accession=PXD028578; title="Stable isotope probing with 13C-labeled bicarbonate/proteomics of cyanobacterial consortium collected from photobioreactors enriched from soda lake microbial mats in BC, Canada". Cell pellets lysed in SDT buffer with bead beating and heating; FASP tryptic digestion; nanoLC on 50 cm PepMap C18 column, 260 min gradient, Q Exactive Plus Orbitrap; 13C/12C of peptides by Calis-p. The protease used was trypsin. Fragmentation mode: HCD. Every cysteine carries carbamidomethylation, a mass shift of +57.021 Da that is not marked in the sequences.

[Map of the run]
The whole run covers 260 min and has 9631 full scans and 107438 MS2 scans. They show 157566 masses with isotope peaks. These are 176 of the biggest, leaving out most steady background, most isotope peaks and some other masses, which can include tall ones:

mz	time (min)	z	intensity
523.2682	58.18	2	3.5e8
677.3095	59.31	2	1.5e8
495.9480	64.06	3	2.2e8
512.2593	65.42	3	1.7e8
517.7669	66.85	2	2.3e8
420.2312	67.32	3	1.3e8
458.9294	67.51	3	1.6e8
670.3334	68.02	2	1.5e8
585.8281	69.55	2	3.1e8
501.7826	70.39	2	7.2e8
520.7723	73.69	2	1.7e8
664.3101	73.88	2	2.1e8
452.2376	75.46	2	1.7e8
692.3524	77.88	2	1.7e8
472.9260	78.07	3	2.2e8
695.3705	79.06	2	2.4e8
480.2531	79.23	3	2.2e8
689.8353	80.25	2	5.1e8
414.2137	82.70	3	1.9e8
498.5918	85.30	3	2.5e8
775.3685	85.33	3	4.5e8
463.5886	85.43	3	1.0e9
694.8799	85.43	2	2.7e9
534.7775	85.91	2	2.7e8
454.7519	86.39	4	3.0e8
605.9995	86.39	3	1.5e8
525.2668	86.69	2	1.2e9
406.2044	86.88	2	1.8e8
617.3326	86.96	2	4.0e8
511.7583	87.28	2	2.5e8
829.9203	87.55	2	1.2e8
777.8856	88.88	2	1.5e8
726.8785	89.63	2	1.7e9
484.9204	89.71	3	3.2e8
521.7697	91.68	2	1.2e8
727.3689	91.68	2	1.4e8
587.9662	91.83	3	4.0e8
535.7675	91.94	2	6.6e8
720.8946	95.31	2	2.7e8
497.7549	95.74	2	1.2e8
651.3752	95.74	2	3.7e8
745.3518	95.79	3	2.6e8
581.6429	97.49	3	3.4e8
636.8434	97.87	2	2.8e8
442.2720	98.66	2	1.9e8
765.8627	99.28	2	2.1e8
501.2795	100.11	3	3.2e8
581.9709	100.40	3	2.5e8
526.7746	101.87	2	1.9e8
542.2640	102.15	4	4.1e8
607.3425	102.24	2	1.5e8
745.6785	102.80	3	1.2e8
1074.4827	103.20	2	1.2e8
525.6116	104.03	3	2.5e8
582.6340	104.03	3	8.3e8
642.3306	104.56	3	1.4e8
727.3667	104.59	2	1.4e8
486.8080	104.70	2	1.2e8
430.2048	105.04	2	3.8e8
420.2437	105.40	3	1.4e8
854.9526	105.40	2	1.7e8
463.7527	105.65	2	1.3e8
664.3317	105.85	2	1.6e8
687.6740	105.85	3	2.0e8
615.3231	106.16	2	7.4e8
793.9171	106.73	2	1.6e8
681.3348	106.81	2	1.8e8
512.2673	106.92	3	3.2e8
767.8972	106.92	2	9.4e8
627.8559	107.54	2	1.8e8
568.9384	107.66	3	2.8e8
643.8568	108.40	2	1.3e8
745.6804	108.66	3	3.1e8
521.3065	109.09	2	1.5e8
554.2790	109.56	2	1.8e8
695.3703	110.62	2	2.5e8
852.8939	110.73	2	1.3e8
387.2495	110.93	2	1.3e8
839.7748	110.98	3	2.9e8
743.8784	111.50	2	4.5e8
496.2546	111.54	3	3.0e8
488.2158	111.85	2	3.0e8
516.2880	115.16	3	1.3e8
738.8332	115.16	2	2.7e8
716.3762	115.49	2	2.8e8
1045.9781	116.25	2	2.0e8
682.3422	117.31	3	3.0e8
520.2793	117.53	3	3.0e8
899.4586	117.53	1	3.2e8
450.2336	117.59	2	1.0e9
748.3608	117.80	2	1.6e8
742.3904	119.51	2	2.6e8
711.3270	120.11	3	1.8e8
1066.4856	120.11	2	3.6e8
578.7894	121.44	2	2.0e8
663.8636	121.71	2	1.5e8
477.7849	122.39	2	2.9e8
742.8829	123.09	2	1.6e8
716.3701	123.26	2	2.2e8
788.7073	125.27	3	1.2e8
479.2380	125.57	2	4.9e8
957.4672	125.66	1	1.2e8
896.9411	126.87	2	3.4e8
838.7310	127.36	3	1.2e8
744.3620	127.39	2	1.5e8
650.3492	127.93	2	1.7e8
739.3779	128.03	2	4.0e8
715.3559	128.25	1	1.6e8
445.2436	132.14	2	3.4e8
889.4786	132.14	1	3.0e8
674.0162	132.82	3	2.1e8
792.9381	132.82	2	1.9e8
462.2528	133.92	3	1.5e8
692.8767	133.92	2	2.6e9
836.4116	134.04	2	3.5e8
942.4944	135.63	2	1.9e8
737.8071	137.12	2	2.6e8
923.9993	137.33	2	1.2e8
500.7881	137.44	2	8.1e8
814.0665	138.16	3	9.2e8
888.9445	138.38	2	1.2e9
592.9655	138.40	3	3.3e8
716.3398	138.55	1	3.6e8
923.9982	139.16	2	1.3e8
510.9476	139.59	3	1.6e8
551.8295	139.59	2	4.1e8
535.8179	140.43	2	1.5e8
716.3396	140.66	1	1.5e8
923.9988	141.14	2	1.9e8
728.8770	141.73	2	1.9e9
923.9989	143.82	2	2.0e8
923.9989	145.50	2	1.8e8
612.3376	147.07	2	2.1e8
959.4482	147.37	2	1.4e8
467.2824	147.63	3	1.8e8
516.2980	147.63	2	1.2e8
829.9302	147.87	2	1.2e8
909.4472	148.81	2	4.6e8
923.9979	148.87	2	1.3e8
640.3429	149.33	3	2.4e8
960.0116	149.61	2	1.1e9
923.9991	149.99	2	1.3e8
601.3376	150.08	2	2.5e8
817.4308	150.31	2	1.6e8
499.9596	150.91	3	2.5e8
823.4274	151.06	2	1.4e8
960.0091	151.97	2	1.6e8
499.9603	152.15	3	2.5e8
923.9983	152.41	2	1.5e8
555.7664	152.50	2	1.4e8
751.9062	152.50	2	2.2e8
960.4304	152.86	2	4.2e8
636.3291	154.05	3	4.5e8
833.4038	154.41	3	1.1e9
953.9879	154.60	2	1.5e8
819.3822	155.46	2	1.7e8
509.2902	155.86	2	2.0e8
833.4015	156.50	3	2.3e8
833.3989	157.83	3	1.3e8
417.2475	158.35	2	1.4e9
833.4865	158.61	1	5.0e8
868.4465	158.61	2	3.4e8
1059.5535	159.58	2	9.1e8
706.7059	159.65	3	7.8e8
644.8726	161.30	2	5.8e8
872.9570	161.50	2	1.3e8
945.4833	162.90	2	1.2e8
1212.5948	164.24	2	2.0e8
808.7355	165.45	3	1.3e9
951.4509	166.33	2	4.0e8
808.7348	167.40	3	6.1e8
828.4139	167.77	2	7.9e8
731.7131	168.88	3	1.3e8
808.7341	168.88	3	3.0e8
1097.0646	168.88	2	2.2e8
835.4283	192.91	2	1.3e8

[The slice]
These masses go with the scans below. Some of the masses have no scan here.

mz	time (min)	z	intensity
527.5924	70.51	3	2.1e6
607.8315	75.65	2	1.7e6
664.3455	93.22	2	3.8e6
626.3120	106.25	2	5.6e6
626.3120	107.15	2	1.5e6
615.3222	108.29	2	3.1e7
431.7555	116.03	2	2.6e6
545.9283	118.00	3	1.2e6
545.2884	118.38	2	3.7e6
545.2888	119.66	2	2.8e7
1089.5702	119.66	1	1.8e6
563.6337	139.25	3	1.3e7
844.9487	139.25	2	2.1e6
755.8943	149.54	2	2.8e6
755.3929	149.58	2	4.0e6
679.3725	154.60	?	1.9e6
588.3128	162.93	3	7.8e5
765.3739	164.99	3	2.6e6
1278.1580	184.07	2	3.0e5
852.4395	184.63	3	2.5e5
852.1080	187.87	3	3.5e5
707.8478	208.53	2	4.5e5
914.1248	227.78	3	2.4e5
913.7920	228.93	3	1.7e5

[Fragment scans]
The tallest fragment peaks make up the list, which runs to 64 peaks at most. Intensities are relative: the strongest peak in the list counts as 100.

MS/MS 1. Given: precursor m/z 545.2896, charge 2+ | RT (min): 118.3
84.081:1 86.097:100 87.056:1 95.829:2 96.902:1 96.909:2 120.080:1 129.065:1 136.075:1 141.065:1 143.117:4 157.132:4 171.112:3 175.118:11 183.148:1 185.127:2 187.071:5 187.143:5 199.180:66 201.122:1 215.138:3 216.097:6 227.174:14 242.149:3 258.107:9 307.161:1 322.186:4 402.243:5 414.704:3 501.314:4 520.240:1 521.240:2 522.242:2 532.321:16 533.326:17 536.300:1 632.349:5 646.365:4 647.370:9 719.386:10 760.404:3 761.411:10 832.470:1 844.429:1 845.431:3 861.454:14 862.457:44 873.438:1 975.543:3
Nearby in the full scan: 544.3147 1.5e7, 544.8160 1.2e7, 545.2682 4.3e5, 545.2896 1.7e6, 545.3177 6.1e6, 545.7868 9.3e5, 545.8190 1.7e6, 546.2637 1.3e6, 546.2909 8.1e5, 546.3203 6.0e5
ID: ADALSMVGVAR
Confidence: near certain, 99%
Labelled peaks: 86.097 -> imm(L/I) | 175.118 -> y(1) | 719.386 -> y(7) | 258.107 -> b(3) | 402.243 -> y(4) | 187.071 -> b(2) | 632.349 -> y(6) | 501.314 -> y(5) | 832.470 -> y(8) | 844.429 -> b(9)
Further peaks fit a co-eluting peptide: LITNNPIFR (2+, m/z 544.32): 227.174 -> b(2) | 322.186 -> y(2) | 532.321 -> y(4) | 646.365 -> y(5) | 760.404 -> y(6) | 861.454 -> y(7)

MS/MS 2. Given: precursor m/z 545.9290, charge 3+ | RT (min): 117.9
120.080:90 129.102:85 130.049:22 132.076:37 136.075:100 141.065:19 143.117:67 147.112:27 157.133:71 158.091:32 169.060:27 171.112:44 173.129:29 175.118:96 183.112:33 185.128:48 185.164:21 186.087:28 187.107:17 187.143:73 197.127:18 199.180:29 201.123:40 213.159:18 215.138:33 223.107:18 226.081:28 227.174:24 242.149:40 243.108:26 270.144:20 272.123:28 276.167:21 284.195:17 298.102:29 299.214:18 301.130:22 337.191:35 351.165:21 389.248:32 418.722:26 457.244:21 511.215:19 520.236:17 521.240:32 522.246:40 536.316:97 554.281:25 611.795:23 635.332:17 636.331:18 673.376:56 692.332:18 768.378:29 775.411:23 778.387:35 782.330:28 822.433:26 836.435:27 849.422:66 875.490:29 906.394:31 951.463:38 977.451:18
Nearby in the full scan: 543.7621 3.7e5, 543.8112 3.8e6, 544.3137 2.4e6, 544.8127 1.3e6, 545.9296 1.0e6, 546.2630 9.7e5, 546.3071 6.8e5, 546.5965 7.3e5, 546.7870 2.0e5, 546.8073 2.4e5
ID: QGEVDGVDYHFLTR
Confidence: near certain, 99%
Labelled peaks: 136.075 -> imm(Y) | 536.316 -> y(4) | 175.118 -> y(1) | 120.080 -> imm(F) | 673.376 -> y(5) | 951.463 -> y(7) | 337.191 -> y(5)^2 | 158.091 -> a(2) | 389.248 -> y(3) | 298.102 -> b(3)-NH3 | 186.087 -> b(2) | 272.123 -> internal VDG | 782.330 -> b(8)-H2O | 169.060 -> b(2)-NH3 | 836.435 -> y(6) | 418.722 -> y(6)^2 | 554.281 -> y(9)^2 | 611.795 -> y(10)^2 | 276.167 -> y(2) | 511.215 -> b(5)-H2O

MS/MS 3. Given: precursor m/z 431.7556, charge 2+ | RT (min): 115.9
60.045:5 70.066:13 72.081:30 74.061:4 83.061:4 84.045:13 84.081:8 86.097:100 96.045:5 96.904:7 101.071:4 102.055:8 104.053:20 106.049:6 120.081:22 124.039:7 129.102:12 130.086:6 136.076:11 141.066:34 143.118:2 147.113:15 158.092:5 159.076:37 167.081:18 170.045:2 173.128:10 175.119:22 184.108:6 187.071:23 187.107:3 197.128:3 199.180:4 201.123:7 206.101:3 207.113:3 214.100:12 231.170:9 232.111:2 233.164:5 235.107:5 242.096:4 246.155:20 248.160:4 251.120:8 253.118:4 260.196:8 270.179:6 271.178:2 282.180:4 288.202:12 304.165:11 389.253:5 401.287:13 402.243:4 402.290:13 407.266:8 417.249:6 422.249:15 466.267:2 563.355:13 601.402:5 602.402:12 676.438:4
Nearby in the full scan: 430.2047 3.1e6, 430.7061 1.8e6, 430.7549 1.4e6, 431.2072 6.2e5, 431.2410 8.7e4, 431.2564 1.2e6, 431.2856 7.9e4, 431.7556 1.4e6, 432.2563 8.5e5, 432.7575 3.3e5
ID: GELGVFIK
Confidence: near certain, 99%
Labelled peaks: 86.097 -> imm(L/I) | 159.076 -> a(2) | 72.081 -> imm(V) | 187.071 -> b(2) | 120.081 -> imm(F) | 147.113 -> y(1) | 563.355 -> y(5) | 84.045 -> imm(E-H2O) | 129.102 -> y(1)-H2O | 304.165 -> internal GVF | 102.055 -> imm(E) | 260.196 -> y(2) | 84.081 -> imm(K-NH3) | 407.266 -> y(3) | 130.086 -> y(1)-NH3 | 417.249 -> internal LGVF | 270.179 -> internal LGV | 389.253 -> y(3)-H2O | 676.438 -> y(6) | 282.180 -> y(5)^2

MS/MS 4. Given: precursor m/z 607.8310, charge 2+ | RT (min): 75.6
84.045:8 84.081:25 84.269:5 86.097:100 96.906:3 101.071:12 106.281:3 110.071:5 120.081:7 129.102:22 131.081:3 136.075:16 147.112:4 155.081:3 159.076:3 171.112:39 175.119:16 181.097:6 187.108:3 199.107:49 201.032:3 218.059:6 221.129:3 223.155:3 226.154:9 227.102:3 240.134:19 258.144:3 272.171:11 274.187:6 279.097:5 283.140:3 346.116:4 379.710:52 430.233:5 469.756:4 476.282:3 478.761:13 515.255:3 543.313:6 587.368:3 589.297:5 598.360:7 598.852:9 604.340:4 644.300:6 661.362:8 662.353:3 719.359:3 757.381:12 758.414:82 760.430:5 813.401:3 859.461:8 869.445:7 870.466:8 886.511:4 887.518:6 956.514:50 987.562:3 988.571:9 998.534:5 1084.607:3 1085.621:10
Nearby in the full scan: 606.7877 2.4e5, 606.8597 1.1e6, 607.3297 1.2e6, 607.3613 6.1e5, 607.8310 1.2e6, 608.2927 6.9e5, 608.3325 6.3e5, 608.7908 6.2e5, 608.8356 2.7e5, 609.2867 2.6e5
ID: GSIPTPGQTTVR at M+1
Confidence: near certain, 99%
Labelled peaks: 86.097 -> imm(L/I) | 758.414 -> y(7) | 379.710 -> y(7)^2 | 956.514 -> y(9) | 199.107 -> internal PT | 171.112 -> internal PT-CO | 240.134 -> b(3)-H2O | 175.119 -> y(1) | 478.761 -> y(9)^2 | 101.071 -> imm(Q) | 661.362 -> y(6) | 84.045 -> imm(Q-NH3) | 859.461 -> y(8) | 274.187 -> y(2) | 181.097 -> internal PT-H2O | 430.233 -> y(8)^2 | 469.756 -> y(9)-H2O^2 | 604.340 -> y(5) | 476.282 -> y(4) | 283.140 -> internal PGQ | 258.144 -> b(3) | 155.081 -> internal PG

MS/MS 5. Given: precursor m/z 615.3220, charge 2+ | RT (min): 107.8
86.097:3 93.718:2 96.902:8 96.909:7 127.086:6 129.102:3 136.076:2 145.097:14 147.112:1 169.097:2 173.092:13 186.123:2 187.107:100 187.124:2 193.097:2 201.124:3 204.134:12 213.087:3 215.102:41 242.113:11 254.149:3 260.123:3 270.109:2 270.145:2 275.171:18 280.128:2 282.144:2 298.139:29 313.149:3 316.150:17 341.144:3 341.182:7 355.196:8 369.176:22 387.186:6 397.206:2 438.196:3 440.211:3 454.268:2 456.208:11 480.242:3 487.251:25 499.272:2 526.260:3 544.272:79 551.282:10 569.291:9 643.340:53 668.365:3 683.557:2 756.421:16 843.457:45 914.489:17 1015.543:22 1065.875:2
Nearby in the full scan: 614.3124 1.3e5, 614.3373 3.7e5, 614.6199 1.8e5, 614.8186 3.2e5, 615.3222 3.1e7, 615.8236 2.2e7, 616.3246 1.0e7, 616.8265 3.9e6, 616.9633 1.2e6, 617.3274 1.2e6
ID: DVTASLVGPDAGK
Confidence: near certain, 99%
Labelled peaks: 187.107 -> a(2) | 544.272 -> y(6) | 643.340 -> y(7) | 843.457 -> y(9) | 215.102 -> b(2) | 298.139 -> b(3)-H2O | 487.251 -> y(5) | 1015.543 -> y(11) | 369.176 -> b(4)-H2O | 275.171 -> y(3) | 316.150 -> b(3) | 914.489 -> y(10) | 756.421 -> y(8) | 145.097 -> internal TA-CO | 173.092 -> internal TA | 204.134 -> y(2) | 456.208 -> b(5)-H2O | 242.113 -> internal TAS-H2O | 569.291 -> b(6)-H2O | 387.186 -> b(4) | 526.260 -> y(6)-H2O | 254.149 -> internal VGP | 260.123 -> internal TAS | 341.144 -> internal GPDA | 668.365 -> b(7)-H2O | 213.087 -> internal PD | 86.097 -> imm(L/I) | 129.102 -> y(1)-H2O | 201.124 -> internal VT | 270.109 -> internal GPD | 499.272 -> y(11)-H2O^2 | 186.123 -> y(2)-H2O | 147.112 -> y(1)

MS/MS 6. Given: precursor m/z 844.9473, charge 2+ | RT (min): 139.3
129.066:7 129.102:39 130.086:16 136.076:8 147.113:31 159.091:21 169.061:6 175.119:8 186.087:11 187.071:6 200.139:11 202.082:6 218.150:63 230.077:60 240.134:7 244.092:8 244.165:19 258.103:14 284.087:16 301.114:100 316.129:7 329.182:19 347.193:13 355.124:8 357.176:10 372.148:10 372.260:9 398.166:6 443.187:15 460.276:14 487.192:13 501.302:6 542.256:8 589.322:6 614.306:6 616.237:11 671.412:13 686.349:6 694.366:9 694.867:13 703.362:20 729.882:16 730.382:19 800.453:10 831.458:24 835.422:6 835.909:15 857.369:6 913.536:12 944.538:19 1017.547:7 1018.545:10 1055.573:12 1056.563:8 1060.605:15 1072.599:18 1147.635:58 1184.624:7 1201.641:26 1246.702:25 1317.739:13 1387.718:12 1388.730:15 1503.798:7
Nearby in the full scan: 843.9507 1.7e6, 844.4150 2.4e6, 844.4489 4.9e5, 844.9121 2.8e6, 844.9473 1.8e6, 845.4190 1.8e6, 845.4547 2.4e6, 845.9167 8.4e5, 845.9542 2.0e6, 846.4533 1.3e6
ID: GQDAAVSFLEGIEKPK
Confidence: near certain, 99%
Labelled peaks: 301.114 -> b(3) | 1147.635 -> y(10) | 129.102 -> y(1)-H2O | 147.113 -> y(1) | 1246.702 -> y(11) | 244.165 -> y(2) | 329.182 -> internal AAVS | 284.087 -> b(3)-NH3 | 130.086 -> y(1)-NH3 | 443.187 -> b(5) | 1060.605 -> y(9) | 1317.739 -> y(12) | 671.412 -> y(6) | 913.536 -> y(8) | 186.087 -> b(2) | 800.453 -> y(7) | 372.148 -> b(4) | 357.176 -> internal DAAV | 372.260 -> y(3) | 542.256 -> b(6) | 355.124 -> b(4)-NH3 | 1503.798 -> y(14) | 169.061 -> b(2)-NH3 | 501.302 -> y(4)
Further peaks fit a co-eluting peptide: NDAWEQLKNELEAK (2+, m/z 844.41): 218.150 -> y(2) | 230.077 -> b(2) | 347.193 -> y(3) | 460.276 -> y(4) | 487.192 -> b(4) | 589.322 -> y(5) | 616.237 -> b(5) | 703.362 -> y(6) | 831.458 -> y(7) | 944.538 -> y(8) | 1072.599 -> y(9) | 1201.641 -> y(10) | 1387.718 -> y(11)

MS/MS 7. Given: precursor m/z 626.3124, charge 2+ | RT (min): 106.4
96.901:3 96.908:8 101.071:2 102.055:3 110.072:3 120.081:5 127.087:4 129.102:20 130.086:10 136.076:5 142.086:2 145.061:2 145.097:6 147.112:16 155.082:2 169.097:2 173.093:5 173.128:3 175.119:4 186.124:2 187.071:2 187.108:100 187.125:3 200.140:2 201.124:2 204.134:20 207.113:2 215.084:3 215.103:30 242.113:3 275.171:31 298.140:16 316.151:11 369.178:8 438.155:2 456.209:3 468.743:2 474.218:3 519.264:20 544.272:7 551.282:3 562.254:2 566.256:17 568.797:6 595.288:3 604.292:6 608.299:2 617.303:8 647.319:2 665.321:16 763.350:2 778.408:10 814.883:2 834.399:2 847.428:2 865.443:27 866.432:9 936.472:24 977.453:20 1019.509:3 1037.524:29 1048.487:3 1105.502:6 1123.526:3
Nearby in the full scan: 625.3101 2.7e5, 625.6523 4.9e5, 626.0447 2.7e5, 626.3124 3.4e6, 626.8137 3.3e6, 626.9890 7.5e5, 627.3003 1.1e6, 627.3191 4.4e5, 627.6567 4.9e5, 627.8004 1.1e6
Compared with scan 5, the neutral mass is about 21.98 Da heavier. The peaks in common include scan 5's b(2), b(3), y(1), y(2) and y(3). Moved by the same mass: that scan's y(6) to 566.256, y(7) to 665.321, y(8) to 778.408, y(9) to 865.443, y(10) to 936.472.
ID: DVTASLVGPDAGK and a sodium ion in place of a proton (+21.982 Da), position not fixed by the fragments
Confidence: very likely, 90%
Labelled peaks: 187.108 -> a(2) | 275.171 -> y(3) | 215.103 -> b(2) | 1037.524 -> y(11) | 865.443 -> y(9) | 936.472 -> y(10) | 204.134 -> y(2) | 519.264 -> y(11)^2 | 129.102 -> y(1)-H2O | 977.453 -> b(10) | 566.256 -> y(6) | 665.321 -> y(7) | 147.112 -> y(1) | 298.140 -> b(3)-H2O | 316.151 -> b(3) | 778.408 -> y(8) | 130.086 -> y(1)-NH3 | 369.178 -> b(4)-H2O | 617.303 -> precursor-H2O^2 | 145.097 -> internal TA-CO | 1105.502 -> b(12) | 568.797 -> y(12)^2 | 173.093 -> internal TA | 127.087 -> internal GP-CO | 456.209 -> b(5)-H2O | 1019.509 -> y(11)-H2O | 1048.487 -> b(11) | 173.128 -> internal VT-CO | 474.218 -> b(5) | 186.124 -> y(2)-H2O | 468.743 -> y(10)^2 | 847.428 -> y(9)-H2O | 201.124 -> internal VT | 647.319 -> y(7)-H2O | 155.082 -> internal GP

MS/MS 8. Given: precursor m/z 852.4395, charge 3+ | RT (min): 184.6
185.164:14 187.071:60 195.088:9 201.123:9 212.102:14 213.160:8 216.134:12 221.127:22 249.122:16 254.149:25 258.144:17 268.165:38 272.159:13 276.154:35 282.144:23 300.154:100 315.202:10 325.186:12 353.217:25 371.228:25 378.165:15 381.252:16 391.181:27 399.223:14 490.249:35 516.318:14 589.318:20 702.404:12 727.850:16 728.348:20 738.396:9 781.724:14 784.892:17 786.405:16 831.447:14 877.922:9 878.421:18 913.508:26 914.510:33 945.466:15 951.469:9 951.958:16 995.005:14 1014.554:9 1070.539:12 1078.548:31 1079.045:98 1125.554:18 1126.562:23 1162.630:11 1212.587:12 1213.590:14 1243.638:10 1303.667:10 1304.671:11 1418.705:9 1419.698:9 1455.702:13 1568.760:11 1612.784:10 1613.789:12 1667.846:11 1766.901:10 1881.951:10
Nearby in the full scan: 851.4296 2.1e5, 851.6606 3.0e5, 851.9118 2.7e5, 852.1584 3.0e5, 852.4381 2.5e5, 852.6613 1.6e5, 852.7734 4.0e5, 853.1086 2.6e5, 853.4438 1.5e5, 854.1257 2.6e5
ID: EGLVPAVLYGHDGTNSLELVVDEK at M+1
Confidence: very likely, 95%
Other contenders: EGLVPAVLYGHDGTN[Deamidated]SLELVVDEK (long shot, 5%)
Labelled peaks for the leading candidate: 300.154 -> b(3) | 1079.045 -> y(20)^2 iso1 | 187.071 -> b(2) | 268.165 -> internal VPA | 276.154 -> y(2) | 490.249 -> y(4) | 1078.548 -> y(20)^2 | 391.181 -> y(3) | 371.228 -> a(4) | 282.144 -> b(3)-H2O | 589.318 -> y(5) | 258.144 -> y(2)-H2O | 831.447 -> y(7) | 399.223 -> b(4) | 272.159 -> a(3) | 702.404 -> y(6) | 1613.789 -> y(15) iso1 | 1304.671 -> y(12) iso1 | 1303.667 -> y(12) | 1612.784 -> y(15) | 1419.698 -> y(13) iso1 | 1418.705 -> y(13)

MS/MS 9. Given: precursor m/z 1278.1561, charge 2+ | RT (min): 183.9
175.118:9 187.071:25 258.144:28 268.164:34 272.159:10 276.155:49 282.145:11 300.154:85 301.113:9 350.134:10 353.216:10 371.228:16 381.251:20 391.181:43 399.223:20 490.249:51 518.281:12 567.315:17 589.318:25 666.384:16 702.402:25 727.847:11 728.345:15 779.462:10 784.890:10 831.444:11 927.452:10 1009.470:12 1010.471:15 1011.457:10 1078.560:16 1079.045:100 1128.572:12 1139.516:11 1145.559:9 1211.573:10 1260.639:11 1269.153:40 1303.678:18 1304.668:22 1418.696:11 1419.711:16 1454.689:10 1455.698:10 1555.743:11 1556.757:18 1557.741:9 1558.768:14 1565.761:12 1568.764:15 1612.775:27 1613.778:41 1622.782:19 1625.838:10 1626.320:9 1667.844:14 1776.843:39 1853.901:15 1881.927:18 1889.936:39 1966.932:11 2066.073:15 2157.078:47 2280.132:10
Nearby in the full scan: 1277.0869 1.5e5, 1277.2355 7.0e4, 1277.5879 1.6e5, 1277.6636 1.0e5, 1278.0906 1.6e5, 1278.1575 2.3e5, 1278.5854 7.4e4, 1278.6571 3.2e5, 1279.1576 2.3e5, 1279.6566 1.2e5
ID: EGLVPAVLYGHDGTN[Deamidated]SLELVVDEK
Confidence: likely, 65%
Labelled peaks: 1079.045 -> y(20)^2 | 300.154 -> b(3) | 490.249 -> y(4) | 276.155 -> y(2) | 2157.078 -> y(20) | 391.181 -> y(3) | 1613.778 -> y(15) | 1269.153 -> precursor-H2O^2 | 1889.936 -> y(17) | 1776.843 -> y(16) | 268.164 -> internal VPA | 258.144 -> y(2)-H2O | 187.071 -> b(2) | 589.318 -> y(5) | 702.402 -> y(6) | 1304.668 -> y(12) | 399.223 -> b(4) | 381.251 -> internal LVPA | 1556.757 -> y(14) | 567.315 -> b(6) | 666.384 -> b(7) | 1419.711 -> y(13) | 371.228 -> a(4) | 1853.901 -> b(18) | 2066.073 -> b(20) | 1128.572 -> y(21)^2 | 282.145 -> b(3)-H2O | 831.444 -> y(7) | 2280.132 -> b(22) | 272.159 -> a(3) | 927.452 -> b(18)^2 | 779.462 -> b(8)

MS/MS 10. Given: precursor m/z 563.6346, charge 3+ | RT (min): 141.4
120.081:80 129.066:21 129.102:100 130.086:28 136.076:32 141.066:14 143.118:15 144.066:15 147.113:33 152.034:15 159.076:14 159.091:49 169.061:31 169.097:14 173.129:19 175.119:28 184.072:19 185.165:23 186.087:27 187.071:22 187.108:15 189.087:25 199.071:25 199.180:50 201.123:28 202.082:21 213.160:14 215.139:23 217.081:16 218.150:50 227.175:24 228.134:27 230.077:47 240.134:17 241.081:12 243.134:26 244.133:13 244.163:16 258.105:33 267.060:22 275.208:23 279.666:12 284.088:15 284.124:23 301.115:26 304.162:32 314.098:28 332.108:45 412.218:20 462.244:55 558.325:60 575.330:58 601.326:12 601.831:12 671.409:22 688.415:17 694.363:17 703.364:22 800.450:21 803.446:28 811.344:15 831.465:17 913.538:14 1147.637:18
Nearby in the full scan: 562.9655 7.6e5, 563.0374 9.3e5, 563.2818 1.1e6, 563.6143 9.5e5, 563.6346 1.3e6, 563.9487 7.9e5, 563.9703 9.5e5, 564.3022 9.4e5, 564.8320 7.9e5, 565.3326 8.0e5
Same neutral mass as scan 6, at another charge, but 2 min later. The peaks in common include that scan's b(2), b(3), y(1), y(2), y(6), y(7), y(8) and y(10).
ID: GQDAAVSFLEGIEKPK
Confidence: very likely, 90%
Other contenders: GQDAAVSFLEIGEKPK (long shot, 10%)
Labelled peaks for the leading candidate: 129.102 -> y(1)-H2O | 120.081 -> imm(F) | 147.113 -> y(1) | 169.061 -> b(2)-NH3 | 130.086 -> y(1)-NH3 | 186.087 -> b(2) | 301.115 -> b(3) | 671.409 -> y(6) | 800.450 -> y(7) | 1147.637 -> y(10) | 244.163 -> y(2) | 284.088 -> b(3)-NH3 | 913.538 -> y(8)

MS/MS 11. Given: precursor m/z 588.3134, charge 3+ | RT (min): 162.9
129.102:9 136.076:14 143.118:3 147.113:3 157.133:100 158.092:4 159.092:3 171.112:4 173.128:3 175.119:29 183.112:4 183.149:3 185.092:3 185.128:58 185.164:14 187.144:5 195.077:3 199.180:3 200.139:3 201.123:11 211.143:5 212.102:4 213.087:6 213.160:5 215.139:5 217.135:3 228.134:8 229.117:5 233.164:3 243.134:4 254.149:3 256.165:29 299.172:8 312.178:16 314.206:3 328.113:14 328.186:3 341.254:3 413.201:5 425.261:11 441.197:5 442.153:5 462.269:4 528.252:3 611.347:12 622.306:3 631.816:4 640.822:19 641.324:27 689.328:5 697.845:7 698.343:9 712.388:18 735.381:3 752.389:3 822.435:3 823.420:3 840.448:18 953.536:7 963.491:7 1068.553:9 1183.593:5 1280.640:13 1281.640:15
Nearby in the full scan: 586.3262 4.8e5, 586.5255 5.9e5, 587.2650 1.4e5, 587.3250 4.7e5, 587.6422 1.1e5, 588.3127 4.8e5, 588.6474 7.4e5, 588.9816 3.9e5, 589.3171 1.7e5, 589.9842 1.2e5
ID: ALAINPDDIQTWIHR
Confidence: near certain, 99%
Labelled peaks: 157.133 -> a(2) | 185.128 -> b(2) | 256.165 -> b(3) | 175.119 -> y(1) | 641.324 -> y(10)^2 iso1 | 640.822 -> y(10)^2 | 840.448 -> y(6) | 712.388 -> y(5) | 312.178 -> y(2) | 1281.640 -> y(10) iso1 | 328.113 -> internal PDD | 1280.640 -> y(10) | 611.347 -> y(4) | 201.123 -> internal DI-CO | 425.261 -> y(3) | 698.343 -> y(11)^2 iso1 | 1068.553 -> y(8) | 228.134 -> internal IN | 299.172 -> internal AIN | 953.536 -> y(7) | 697.845 -> y(11)^2 | 213.087 -> internal PD | 1183.593 -> y(9) | 689.328 -> y(11)-NH3^2 | 229.117 -> internal DI | 441.197 -> internal PDDI | 212.102 -> internal NP | 631.816 -> y(10)-H2O^2 | 158.092 -> y(1)-NH3 | 822.435 -> y(6)-H2O | 159.092 -> imm(W) | 823.420 -> y(6)-NH3 | 200.139 -> internal IN-CO | 185.092 -> internal PD-CO

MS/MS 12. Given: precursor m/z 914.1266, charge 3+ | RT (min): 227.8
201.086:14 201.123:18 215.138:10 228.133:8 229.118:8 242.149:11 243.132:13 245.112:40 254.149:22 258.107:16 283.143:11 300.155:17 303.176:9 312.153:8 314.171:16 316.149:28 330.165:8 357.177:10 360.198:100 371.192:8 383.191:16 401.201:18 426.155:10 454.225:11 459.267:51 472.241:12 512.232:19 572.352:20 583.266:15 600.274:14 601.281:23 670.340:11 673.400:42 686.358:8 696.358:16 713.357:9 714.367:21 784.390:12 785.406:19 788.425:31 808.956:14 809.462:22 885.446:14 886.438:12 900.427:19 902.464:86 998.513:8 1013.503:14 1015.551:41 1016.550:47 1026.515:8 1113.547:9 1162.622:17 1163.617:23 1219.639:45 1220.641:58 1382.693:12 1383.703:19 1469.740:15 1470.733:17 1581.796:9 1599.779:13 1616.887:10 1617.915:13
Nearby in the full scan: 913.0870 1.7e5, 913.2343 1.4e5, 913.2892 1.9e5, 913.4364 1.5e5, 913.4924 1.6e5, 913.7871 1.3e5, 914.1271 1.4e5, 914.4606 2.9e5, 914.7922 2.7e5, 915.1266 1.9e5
ID: ASLEAELADLQESYGFLNDTLVGQR at M+1
Confidence: near certain, 98%
Labelled peaks: 360.198 -> y(3) | 902.464 -> y(8) | 1220.641 -> y(11) iso1 | 459.267 -> y(4) | 1016.550 -> y(9) iso1 | 1219.639 -> y(11) | 673.400 -> y(6) | 1015.551 -> y(9) | 788.425 -> y(7) | 601.281 -> b(6) | 1163.617 -> y(10) iso1 | 254.149 -> b(3)-H2O | 714.367 -> b(7) | 572.352 -> y(5) | 1383.703 -> y(12) iso1 | 900.427 -> b(9) | 785.406 -> b(8) | 401.201 -> b(4) | 201.123 -> internal SL | 300.155 -> internal LAD | 1470.733 -> y(13) iso1 | 1162.622 -> y(10) | 314.171 -> internal LEA | 383.191 -> b(4)-H2O | 696.358 -> b(7)-H2O | 258.107 -> internal QE | 583.266 -> b(6)-H2O | 1469.740 -> y(13) | 885.446 -> y(8)-NH3 | 1013.503 -> b(10) | 201.086 -> internal EA | 243.132 -> internal LE | 472.241 -> b(5) | 1382.693 -> y(12) | 454.225 -> b(5)-H2O | 242.149 -> internal LQ | 215.138 -> internal TL | 357.177 -> internal DLQ | 303.176 -> y(2) | 330.165 -> internal SLE | 229.118 -> internal DL | 371.192 -> internal LQE | 312.153 -> internal SLE-H2O | 228.133 -> internal LN | 998.513 -> y(9)-NH3

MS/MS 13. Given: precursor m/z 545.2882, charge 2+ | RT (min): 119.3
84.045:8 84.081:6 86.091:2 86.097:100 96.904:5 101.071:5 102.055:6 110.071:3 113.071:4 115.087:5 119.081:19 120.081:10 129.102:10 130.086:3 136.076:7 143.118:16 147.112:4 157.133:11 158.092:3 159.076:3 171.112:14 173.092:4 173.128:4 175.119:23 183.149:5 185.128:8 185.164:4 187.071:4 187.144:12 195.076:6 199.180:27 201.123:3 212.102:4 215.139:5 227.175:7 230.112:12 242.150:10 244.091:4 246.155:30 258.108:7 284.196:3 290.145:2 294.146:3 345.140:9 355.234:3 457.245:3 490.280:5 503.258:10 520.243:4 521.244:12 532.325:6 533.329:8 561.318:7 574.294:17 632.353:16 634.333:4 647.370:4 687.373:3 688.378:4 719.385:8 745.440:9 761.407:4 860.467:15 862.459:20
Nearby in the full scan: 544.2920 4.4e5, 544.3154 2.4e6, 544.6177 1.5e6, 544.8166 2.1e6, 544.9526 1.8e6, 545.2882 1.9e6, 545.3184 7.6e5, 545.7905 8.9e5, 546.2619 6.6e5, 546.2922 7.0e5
The same precursor as scan 1. Recurring here: scan 1's b(2), b(3), y(1), y(6) and y(7).
ID: ADALSMVGVAR
Confidence: near certain, 98%
Labelled peaks: 86.097 -> imm(L/I) | 246.155 -> y(2) | 175.119 -> y(1) | 632.353 -> y(6) | 230.112 -> a(3) | 719.385 -> y(7) | 258.108 -> b(3) | 187.071 -> b(2) | 158.092 -> y(1)-NH3 | 159.076 -> a(2)

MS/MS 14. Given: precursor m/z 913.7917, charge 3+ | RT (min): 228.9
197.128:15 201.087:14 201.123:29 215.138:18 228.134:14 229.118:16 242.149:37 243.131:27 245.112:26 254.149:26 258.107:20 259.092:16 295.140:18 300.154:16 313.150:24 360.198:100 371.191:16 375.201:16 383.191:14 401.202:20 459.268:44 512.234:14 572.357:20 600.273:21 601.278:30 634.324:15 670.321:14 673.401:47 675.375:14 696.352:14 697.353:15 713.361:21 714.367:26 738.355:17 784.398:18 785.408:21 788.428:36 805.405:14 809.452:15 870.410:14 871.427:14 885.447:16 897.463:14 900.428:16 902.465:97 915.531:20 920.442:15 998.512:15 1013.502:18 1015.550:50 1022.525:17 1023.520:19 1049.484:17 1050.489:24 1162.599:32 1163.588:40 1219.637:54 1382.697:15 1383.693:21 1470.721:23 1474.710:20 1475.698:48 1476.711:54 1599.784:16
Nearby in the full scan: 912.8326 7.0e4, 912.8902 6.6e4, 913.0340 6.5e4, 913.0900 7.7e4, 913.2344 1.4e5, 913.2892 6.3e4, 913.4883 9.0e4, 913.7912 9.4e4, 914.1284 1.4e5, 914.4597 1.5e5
ID: ASLEAELADLQESYGFLNDTLVGQR
Confidence: near certain, 99%
Labelled peaks: 360.198 -> y(3) | 902.465 -> y(8) | 1219.637 -> y(11) | 1015.550 -> y(9) | 673.401 -> y(6) | 459.268 -> y(4) | 242.149 -> internal LQ | 788.428 -> y(7) | 1162.599 -> y(10) | 601.278 -> b(6) | 201.123 -> internal SL | 243.131 -> internal LE | 254.149 -> b(3)-H2O | 714.367 -> b(7) | 785.408 -> b(8) | 1383.693 -> y(12) iso1 | 258.107 -> internal QE | 401.202 -> b(4) | 572.357 -> y(5) | 1013.502 -> b(10) | 215.138 -> internal TL | 300.154 -> internal LAD | 885.447 -> y(8)-NH3 | 229.118 -> internal DL | 900.428 -> b(9) | 375.201 -> internal FLN | 371.191 -> internal LQE | 998.512 -> y(9)-NH3 | 197.128 -> internal TL-H2O | 1382.697 -> y(12) | 383.191 -> b(4)-H2O | 696.352 -> b(7)-H2O | 201.087 -> internal EA | 228.134 -> internal LN

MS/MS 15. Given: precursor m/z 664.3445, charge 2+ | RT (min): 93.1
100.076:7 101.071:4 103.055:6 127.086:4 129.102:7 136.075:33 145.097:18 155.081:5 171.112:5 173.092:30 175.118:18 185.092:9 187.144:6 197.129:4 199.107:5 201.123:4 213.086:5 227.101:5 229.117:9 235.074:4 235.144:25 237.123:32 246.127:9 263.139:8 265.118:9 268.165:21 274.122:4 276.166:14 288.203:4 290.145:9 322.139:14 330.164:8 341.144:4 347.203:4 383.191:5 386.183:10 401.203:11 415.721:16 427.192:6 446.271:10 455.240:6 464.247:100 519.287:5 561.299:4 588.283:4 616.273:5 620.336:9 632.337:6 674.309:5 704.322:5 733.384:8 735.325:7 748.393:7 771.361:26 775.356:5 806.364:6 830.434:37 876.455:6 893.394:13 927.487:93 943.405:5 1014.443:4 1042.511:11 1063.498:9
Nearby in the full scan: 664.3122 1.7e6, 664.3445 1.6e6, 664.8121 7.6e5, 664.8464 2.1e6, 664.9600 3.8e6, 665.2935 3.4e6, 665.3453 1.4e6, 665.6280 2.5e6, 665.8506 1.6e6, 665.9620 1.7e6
ID: ATIDPPTADVTAR
Confidence: near certain, 99%
Labelled peaks: 464.247 -> y(9)^2 | 927.487 -> y(9) | 830.434 -> y(8) | 173.092 -> b(2) | 268.165 -> b(3)-H2O | 145.097 -> a(2) | 175.118 -> y(1) | 415.721 -> y(8)^2 | 1042.511 -> y(10) | 401.203 -> b(4) | 446.271 -> y(4) | 229.117 -> internal ID | 185.092 -> internal DP-CO | 330.164 -> internal TID | 733.384 -> y(7) | 632.337 -> y(6) | 455.240 -> y(9)-H2O^2 | 199.107 -> internal PT | 155.081 -> b(2)-H2O | 383.191 -> b(4)-H2O | 171.112 -> internal PT-CO | 213.086 -> internal DP | 561.299 -> y(5) | 201.123 -> internal VT | 347.203 -> y(3)
Further peaks fit a co-eluting peptide: TYGLSATGDADTR (2+, m/z 664.31): 265.118 -> b(2) | 276.166 -> y(2) | 322.139 -> b(3) | 735.325 -> y(7) | 806.364 -> y(8) | 893.394 -> y(9) | 1063.498 -> y(11)

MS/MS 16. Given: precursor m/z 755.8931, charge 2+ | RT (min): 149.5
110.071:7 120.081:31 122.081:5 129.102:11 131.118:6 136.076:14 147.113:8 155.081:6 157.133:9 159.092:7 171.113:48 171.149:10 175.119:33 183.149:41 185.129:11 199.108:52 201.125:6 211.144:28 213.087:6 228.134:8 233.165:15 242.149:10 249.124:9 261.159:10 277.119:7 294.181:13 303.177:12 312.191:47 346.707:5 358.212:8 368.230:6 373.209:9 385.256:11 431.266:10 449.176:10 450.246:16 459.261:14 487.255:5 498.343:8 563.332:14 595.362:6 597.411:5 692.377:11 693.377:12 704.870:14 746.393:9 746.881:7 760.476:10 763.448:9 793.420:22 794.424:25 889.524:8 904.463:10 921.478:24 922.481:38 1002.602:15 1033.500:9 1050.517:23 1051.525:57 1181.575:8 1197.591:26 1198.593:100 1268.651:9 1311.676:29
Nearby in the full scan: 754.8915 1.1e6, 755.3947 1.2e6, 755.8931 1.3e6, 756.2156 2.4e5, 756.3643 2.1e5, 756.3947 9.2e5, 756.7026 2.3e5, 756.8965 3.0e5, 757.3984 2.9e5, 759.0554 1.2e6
ID: TPIFEQTELFQR at M+2
Confidence: near certain, 99%
Labelled peaks: 1198.593 -> y(9) iso1 | 1051.525 -> y(8) iso1 | 199.108 -> b(2) | 171.113 -> a(2) | 312.191 -> b(3) | 922.481 -> y(7) iso1 | 175.119 -> y(1) | 120.081 -> imm(F) | 1197.591 -> y(9) | 794.424 -> y(6) iso1 | 921.478 -> y(7) | 1050.517 -> y(8) | 793.420 -> y(6) | 450.246 -> y(3) | 563.332 -> y(4) | 459.261 -> b(4) | 294.181 -> b(3)-H2O | 303.177 -> y(2) | 693.377 -> y(5) iso1 | 692.377 -> y(5) | 431.266 -> a(4) | 1033.500 -> y(8)-NH3 | 358.212 -> internal PIF | 487.255 -> internal PIFE

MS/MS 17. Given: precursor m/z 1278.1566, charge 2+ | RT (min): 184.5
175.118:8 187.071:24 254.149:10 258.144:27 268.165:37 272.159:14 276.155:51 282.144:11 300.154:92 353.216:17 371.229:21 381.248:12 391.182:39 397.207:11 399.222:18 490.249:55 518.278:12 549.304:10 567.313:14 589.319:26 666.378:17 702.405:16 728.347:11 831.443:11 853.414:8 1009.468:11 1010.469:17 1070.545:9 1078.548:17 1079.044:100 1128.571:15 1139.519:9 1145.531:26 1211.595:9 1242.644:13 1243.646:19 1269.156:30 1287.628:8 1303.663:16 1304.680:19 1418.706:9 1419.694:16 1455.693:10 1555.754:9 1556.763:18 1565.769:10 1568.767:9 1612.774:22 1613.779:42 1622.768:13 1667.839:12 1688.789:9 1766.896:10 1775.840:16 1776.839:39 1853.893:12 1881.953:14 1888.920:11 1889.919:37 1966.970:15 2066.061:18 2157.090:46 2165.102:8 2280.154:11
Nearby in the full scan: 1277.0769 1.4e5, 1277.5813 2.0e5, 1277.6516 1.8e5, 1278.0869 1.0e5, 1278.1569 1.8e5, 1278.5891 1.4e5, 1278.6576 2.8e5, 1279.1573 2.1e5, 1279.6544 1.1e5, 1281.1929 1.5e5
ID: EGLVPAVLYGHDGTN[Deamidated]SLELVVDEK
Confidence: long shot, 25%
Labelled peaks: 1079.044 -> y(20)^2 | 300.154 -> b(3) | 490.249 -> y(4) | 276.155 -> y(2) | 2157.090 -> y(20) | 1613.779 -> y(15) | 391.182 -> y(3) | 1776.839 -> y(16) | 268.165 -> internal VPA | 1889.919 -> y(17) | 1269.156 -> precursor-H2O^2 | 258.144 -> y(2)-H2O | 589.319 -> y(5) | 187.071 -> b(2) | 371.229 -> a(4) | 1304.680 -> y(12) | 399.222 -> b(4) | 1556.763 -> y(14) | 2066.061 -> b(20) | 666.378 -> b(7) | 1419.694 -> y(13) | 702.405 -> y(6) | 1128.571 -> y(21)^2 | 1966.970 -> b(19) | 272.159 -> a(3) | 567.313 -> b(6) | 1853.893 -> b(18) | 381.248 -> internal LVPA | 2280.154 -> b(22) | 282.144 -> b(3)-H2O | 831.443 -> y(7) | 549.304 -> b(6)-H2O | 1070.545 -> y(20)-NH3^2 | 2165.102 -> b(21) | 1287.628 -> y(12)-NH3

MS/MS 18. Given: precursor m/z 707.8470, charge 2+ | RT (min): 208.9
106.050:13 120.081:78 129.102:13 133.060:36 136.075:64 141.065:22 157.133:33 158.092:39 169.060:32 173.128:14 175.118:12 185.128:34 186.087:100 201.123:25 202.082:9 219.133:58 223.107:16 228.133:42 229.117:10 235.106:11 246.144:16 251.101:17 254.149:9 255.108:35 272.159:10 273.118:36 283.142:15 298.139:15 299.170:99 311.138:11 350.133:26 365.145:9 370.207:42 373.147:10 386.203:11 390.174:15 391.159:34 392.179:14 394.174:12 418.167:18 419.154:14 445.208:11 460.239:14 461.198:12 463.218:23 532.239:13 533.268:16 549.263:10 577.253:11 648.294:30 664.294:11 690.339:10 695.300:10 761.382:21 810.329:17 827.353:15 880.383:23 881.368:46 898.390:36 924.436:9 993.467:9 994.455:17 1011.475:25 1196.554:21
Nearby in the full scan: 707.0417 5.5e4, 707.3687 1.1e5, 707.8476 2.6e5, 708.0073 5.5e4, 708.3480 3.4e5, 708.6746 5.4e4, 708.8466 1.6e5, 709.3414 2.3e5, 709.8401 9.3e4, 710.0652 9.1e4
ID: ANSYLDYAINALS
Confidence: toss-up, 50%
Other contenders: ANSYIDYAINALS (toss-up, 50%)
Labelled peaks for the leading candidate: 186.087 -> b(2) | 299.170 -> internal AIN | 136.075 -> imm(Y) | 219.133 -> y(2) | 881.368 -> b(8)-NH3 | 370.207 -> internal AINA | 228.133 -> internal IN | 158.092 -> a(2) | 898.390 -> b(8) | 273.118 -> b(3) | 255.108 -> b(3)-H2O | 185.128 -> internal AI | 157.133 -> internal AI-CO | 169.060 -> b(2)-NH3 | 350.133 -> internal DYA | 1011.475 -> b(9) | 201.123 -> y(2)-H2O | 880.383 -> b(8)-H2O | 463.218 -> internal LDYA | 1196.554 -> b(11) | 418.167 -> b(4)-H2O | 994.455 -> b(9)-NH3 | 810.329 -> b(7)-NH3 | 251.101 -> internal SY | 223.107 -> internal SY-CO | 827.353 -> b(7) | 392.179 -> internal YLD | 419.154 -> b(4)-NH3 | 532.239 -> b(5)-NH3 | 106.050 -> y(1) | 235.106 -> internal YA | 664.294 -> b(6) | 386.203 -> y(4)-H2O | 272.159 -> y(3)-H2O | 549.263 -> b(5) | 229.117 -> internal LD | 365.145 -> internal NSY | 993.467 -> b(9)-H2O | 202.082 -> internal NS

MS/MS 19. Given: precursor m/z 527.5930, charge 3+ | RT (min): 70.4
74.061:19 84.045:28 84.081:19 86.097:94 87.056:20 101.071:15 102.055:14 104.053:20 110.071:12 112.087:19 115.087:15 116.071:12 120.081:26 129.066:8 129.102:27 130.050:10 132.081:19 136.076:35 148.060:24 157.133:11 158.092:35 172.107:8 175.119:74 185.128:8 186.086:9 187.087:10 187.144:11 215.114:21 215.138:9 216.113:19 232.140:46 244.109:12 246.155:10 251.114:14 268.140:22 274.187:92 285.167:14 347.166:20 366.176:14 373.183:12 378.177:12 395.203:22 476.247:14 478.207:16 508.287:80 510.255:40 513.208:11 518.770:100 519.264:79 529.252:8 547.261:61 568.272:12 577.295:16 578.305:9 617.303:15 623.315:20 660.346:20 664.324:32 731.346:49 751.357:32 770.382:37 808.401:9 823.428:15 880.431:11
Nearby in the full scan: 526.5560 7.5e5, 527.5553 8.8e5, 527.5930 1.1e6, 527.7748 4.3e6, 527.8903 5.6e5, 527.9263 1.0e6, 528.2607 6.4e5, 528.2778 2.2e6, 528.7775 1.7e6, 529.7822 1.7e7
ID: TDRPFNVSSTSDVR
Confidence: near certain, 99%
Labelled peaks: 274.187 -> y(2) | 175.119 -> y(1) | 547.261 -> y(10)-H2O^2 | 731.346 -> b(6) | 158.092 -> y(1)-NH3 | 751.357 -> y(7) | 664.324 -> y(6) | 120.081 -> imm(F) | 87.056 -> imm(N) | 74.061 -> a(1) | 112.087 -> imm(R-NH3) | 577.295 -> y(5) | 617.303 -> b(5) | 366.176 -> b(6)^2 | 476.247 -> y(4) | 373.183 -> b(3)

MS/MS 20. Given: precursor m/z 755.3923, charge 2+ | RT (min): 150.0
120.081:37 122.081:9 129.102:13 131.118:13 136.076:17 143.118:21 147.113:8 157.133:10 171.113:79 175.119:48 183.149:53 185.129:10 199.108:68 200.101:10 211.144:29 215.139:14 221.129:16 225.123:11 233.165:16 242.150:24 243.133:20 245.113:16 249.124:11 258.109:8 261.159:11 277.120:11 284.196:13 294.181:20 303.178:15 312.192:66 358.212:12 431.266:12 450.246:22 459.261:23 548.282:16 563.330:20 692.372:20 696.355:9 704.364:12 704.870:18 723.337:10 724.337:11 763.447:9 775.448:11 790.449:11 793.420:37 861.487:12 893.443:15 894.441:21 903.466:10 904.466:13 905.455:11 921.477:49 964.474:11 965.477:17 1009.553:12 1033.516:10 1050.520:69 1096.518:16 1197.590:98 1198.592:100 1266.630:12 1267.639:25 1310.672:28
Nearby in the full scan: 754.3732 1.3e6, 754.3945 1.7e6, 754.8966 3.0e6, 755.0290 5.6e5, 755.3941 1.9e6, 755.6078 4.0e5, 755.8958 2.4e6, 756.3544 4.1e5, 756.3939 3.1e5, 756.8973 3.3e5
ID: TPIFEQTELFQR at M+1
Confidence: near certain, 99%
Labelled peaks: 1198.592 -> y(9) iso1 | 1197.590 -> y(9) | 171.113 -> a(2) | 1050.520 -> y(8) | 199.108 -> b(2) | 312.192 -> b(3) | 183.149 -> internal PI-CO | 921.477 -> y(7) | 175.119 -> y(1) | 793.420 -> y(6) | 120.081 -> imm(F) | 211.144 -> internal PI | 1310.672 -> y(10) | 459.261 -> b(4) | 450.246 -> y(3) | 294.181 -> b(3)-H2O | 563.330 -> y(4) | 243.133 -> internal EL | 692.372 -> y(5) | 704.870 -> y(11)^2 iso1 | 233.165 -> internal IF-CO | 303.178 -> y(2) | 215.139 -> internal EL-CO | 284.196 -> a(3) | 904.466 -> y(7)-H2O iso1 | 704.364 -> y(11)^2 | 358.212 -> internal PIF | 431.266 -> a(4) | 261.159 -> internal IF | 277.120 -> internal FE | 249.124 -> internal FE-CO | 225.123 -> internal EL-H2O | 903.466 -> y(7)-H2O | 258.109 -> internal EQ

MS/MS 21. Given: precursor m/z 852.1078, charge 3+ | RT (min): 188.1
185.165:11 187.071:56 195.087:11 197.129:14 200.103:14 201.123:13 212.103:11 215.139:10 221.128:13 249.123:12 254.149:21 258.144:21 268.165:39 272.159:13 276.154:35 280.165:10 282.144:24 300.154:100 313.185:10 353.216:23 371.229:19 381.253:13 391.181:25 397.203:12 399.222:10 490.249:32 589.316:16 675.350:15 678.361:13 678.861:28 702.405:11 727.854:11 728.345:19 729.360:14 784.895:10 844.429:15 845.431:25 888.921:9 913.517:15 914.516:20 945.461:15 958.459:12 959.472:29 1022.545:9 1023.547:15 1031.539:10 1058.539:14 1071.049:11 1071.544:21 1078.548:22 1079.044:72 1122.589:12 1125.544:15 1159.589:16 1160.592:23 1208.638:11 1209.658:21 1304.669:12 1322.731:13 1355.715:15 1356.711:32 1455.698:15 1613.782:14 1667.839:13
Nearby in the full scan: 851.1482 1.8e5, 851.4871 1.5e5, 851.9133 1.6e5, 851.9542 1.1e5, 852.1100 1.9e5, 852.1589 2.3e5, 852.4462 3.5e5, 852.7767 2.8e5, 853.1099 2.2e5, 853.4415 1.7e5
ID: EGLVPAVLYGHDGTNSLELVVDEK
Confidence: very likely, 90%
Labelled peaks: 300.154 -> b(3) | 187.071 -> b(2) | 268.165 -> internal VPA | 276.154 -> y(2) | 490.249 -> y(4) | 391.181 -> y(3) | 282.144 -> b(3)-H2O | 1078.548 -> y(20)^2 | 258.144 -> y(2)-H2O | 371.229 -> a(4) | 589.316 -> y(5) | 272.159 -> a(3) | 702.405 -> y(6) | 399.222 -> b(4)

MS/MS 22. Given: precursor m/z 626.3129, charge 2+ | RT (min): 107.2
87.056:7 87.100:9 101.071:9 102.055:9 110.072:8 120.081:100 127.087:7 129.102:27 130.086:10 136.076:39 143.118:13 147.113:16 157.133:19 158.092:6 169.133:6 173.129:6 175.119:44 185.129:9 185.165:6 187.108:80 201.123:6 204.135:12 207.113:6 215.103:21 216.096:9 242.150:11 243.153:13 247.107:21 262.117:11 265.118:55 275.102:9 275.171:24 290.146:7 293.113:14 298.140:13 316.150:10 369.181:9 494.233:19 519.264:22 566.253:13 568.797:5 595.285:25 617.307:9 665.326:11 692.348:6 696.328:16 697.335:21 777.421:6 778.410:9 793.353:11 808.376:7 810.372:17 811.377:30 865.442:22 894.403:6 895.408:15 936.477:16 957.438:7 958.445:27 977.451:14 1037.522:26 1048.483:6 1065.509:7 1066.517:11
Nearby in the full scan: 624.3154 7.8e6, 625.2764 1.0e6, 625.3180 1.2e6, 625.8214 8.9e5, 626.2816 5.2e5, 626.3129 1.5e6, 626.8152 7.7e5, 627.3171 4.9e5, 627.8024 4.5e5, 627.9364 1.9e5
Same precursor as scan 7. The peaks in common include scan 7's y(6), y(7), y(8), y(9), y(10), y(11), y(11)^2 and y(12)^2.
ID: DVTASLVGPDAGK with a sodium ion in place of a proton (+21.982 Da); the site is not settled
Confidence: very likely, 90%
Labelled peaks: 187.108 -> a(2) | 129.102 -> y(1)-H2O | 1037.522 -> y(11) | 275.171 -> y(3) | 519.264 -> y(11)^2 | 865.442 -> y(9) | 215.103 -> b(2) | 147.113 -> y(1) | 936.477 -> y(10) | 977.451 -> b(10) | 566.253 -> y(6) | 298.140 -> b(3)-H2O | 204.135 -> y(2) | 665.326 -> y(7) | 316.150 -> b(3) | 130.086 -> y(1)-NH3 | 778.410 -> y(8) | 617.307 -> precursor-H2O^2 | 369.181 -> b(4)-H2O | 1048.483 -> b(11) | 568.797 -> y(12)^2

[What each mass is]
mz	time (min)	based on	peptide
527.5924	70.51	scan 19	TDRPFNVSSTSDVR
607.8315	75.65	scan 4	GSIPTPGQTTVR at M+1
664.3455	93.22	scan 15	ATIDPPTADVTAR
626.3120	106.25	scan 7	DVTASLVGPDAGK plus a sodium ion in place of a proton (+21.982 Da), site not determined
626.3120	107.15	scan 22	DVTASLVGPDAGK plus a sodium ion in place of a proton (+21.982 Da), site not determined
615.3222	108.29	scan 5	DVTASLVGPDAGK
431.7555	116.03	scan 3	GELGVFIK
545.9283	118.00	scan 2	QGEVDGVDYHFLTR
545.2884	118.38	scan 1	ADALSMVGVAR
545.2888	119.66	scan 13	ADALSMVGVAR
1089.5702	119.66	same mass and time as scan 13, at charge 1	ADALSMVGVAR
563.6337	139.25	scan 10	GQDAAVSFLEGIEKPK
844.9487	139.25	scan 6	GQDAAVSFLEGIEKPK
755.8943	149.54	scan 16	TPIFEQTELFQR at M+2
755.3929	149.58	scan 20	TPIFEQTELFQR at M+1
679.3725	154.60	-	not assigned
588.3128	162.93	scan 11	ALAINPDDIQTWIHR
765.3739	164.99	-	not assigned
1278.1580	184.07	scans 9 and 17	EGLVPAVLYGHDGTN[Deamidated]SLELVVDEK (uncertain)
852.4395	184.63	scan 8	EGLVPAVLYGHDGTNSLELVVDEK at M+1
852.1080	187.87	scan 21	EGLVPAVLYGHDGTNSLELVVDEK
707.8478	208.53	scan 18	ANSYLDYAINALS (I or L uncertain)
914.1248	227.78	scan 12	ASLEAELADLQESYGFLNDTLVGQR at M+1
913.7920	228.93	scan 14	ASLEAELADLQESYGFLNDTLVGQR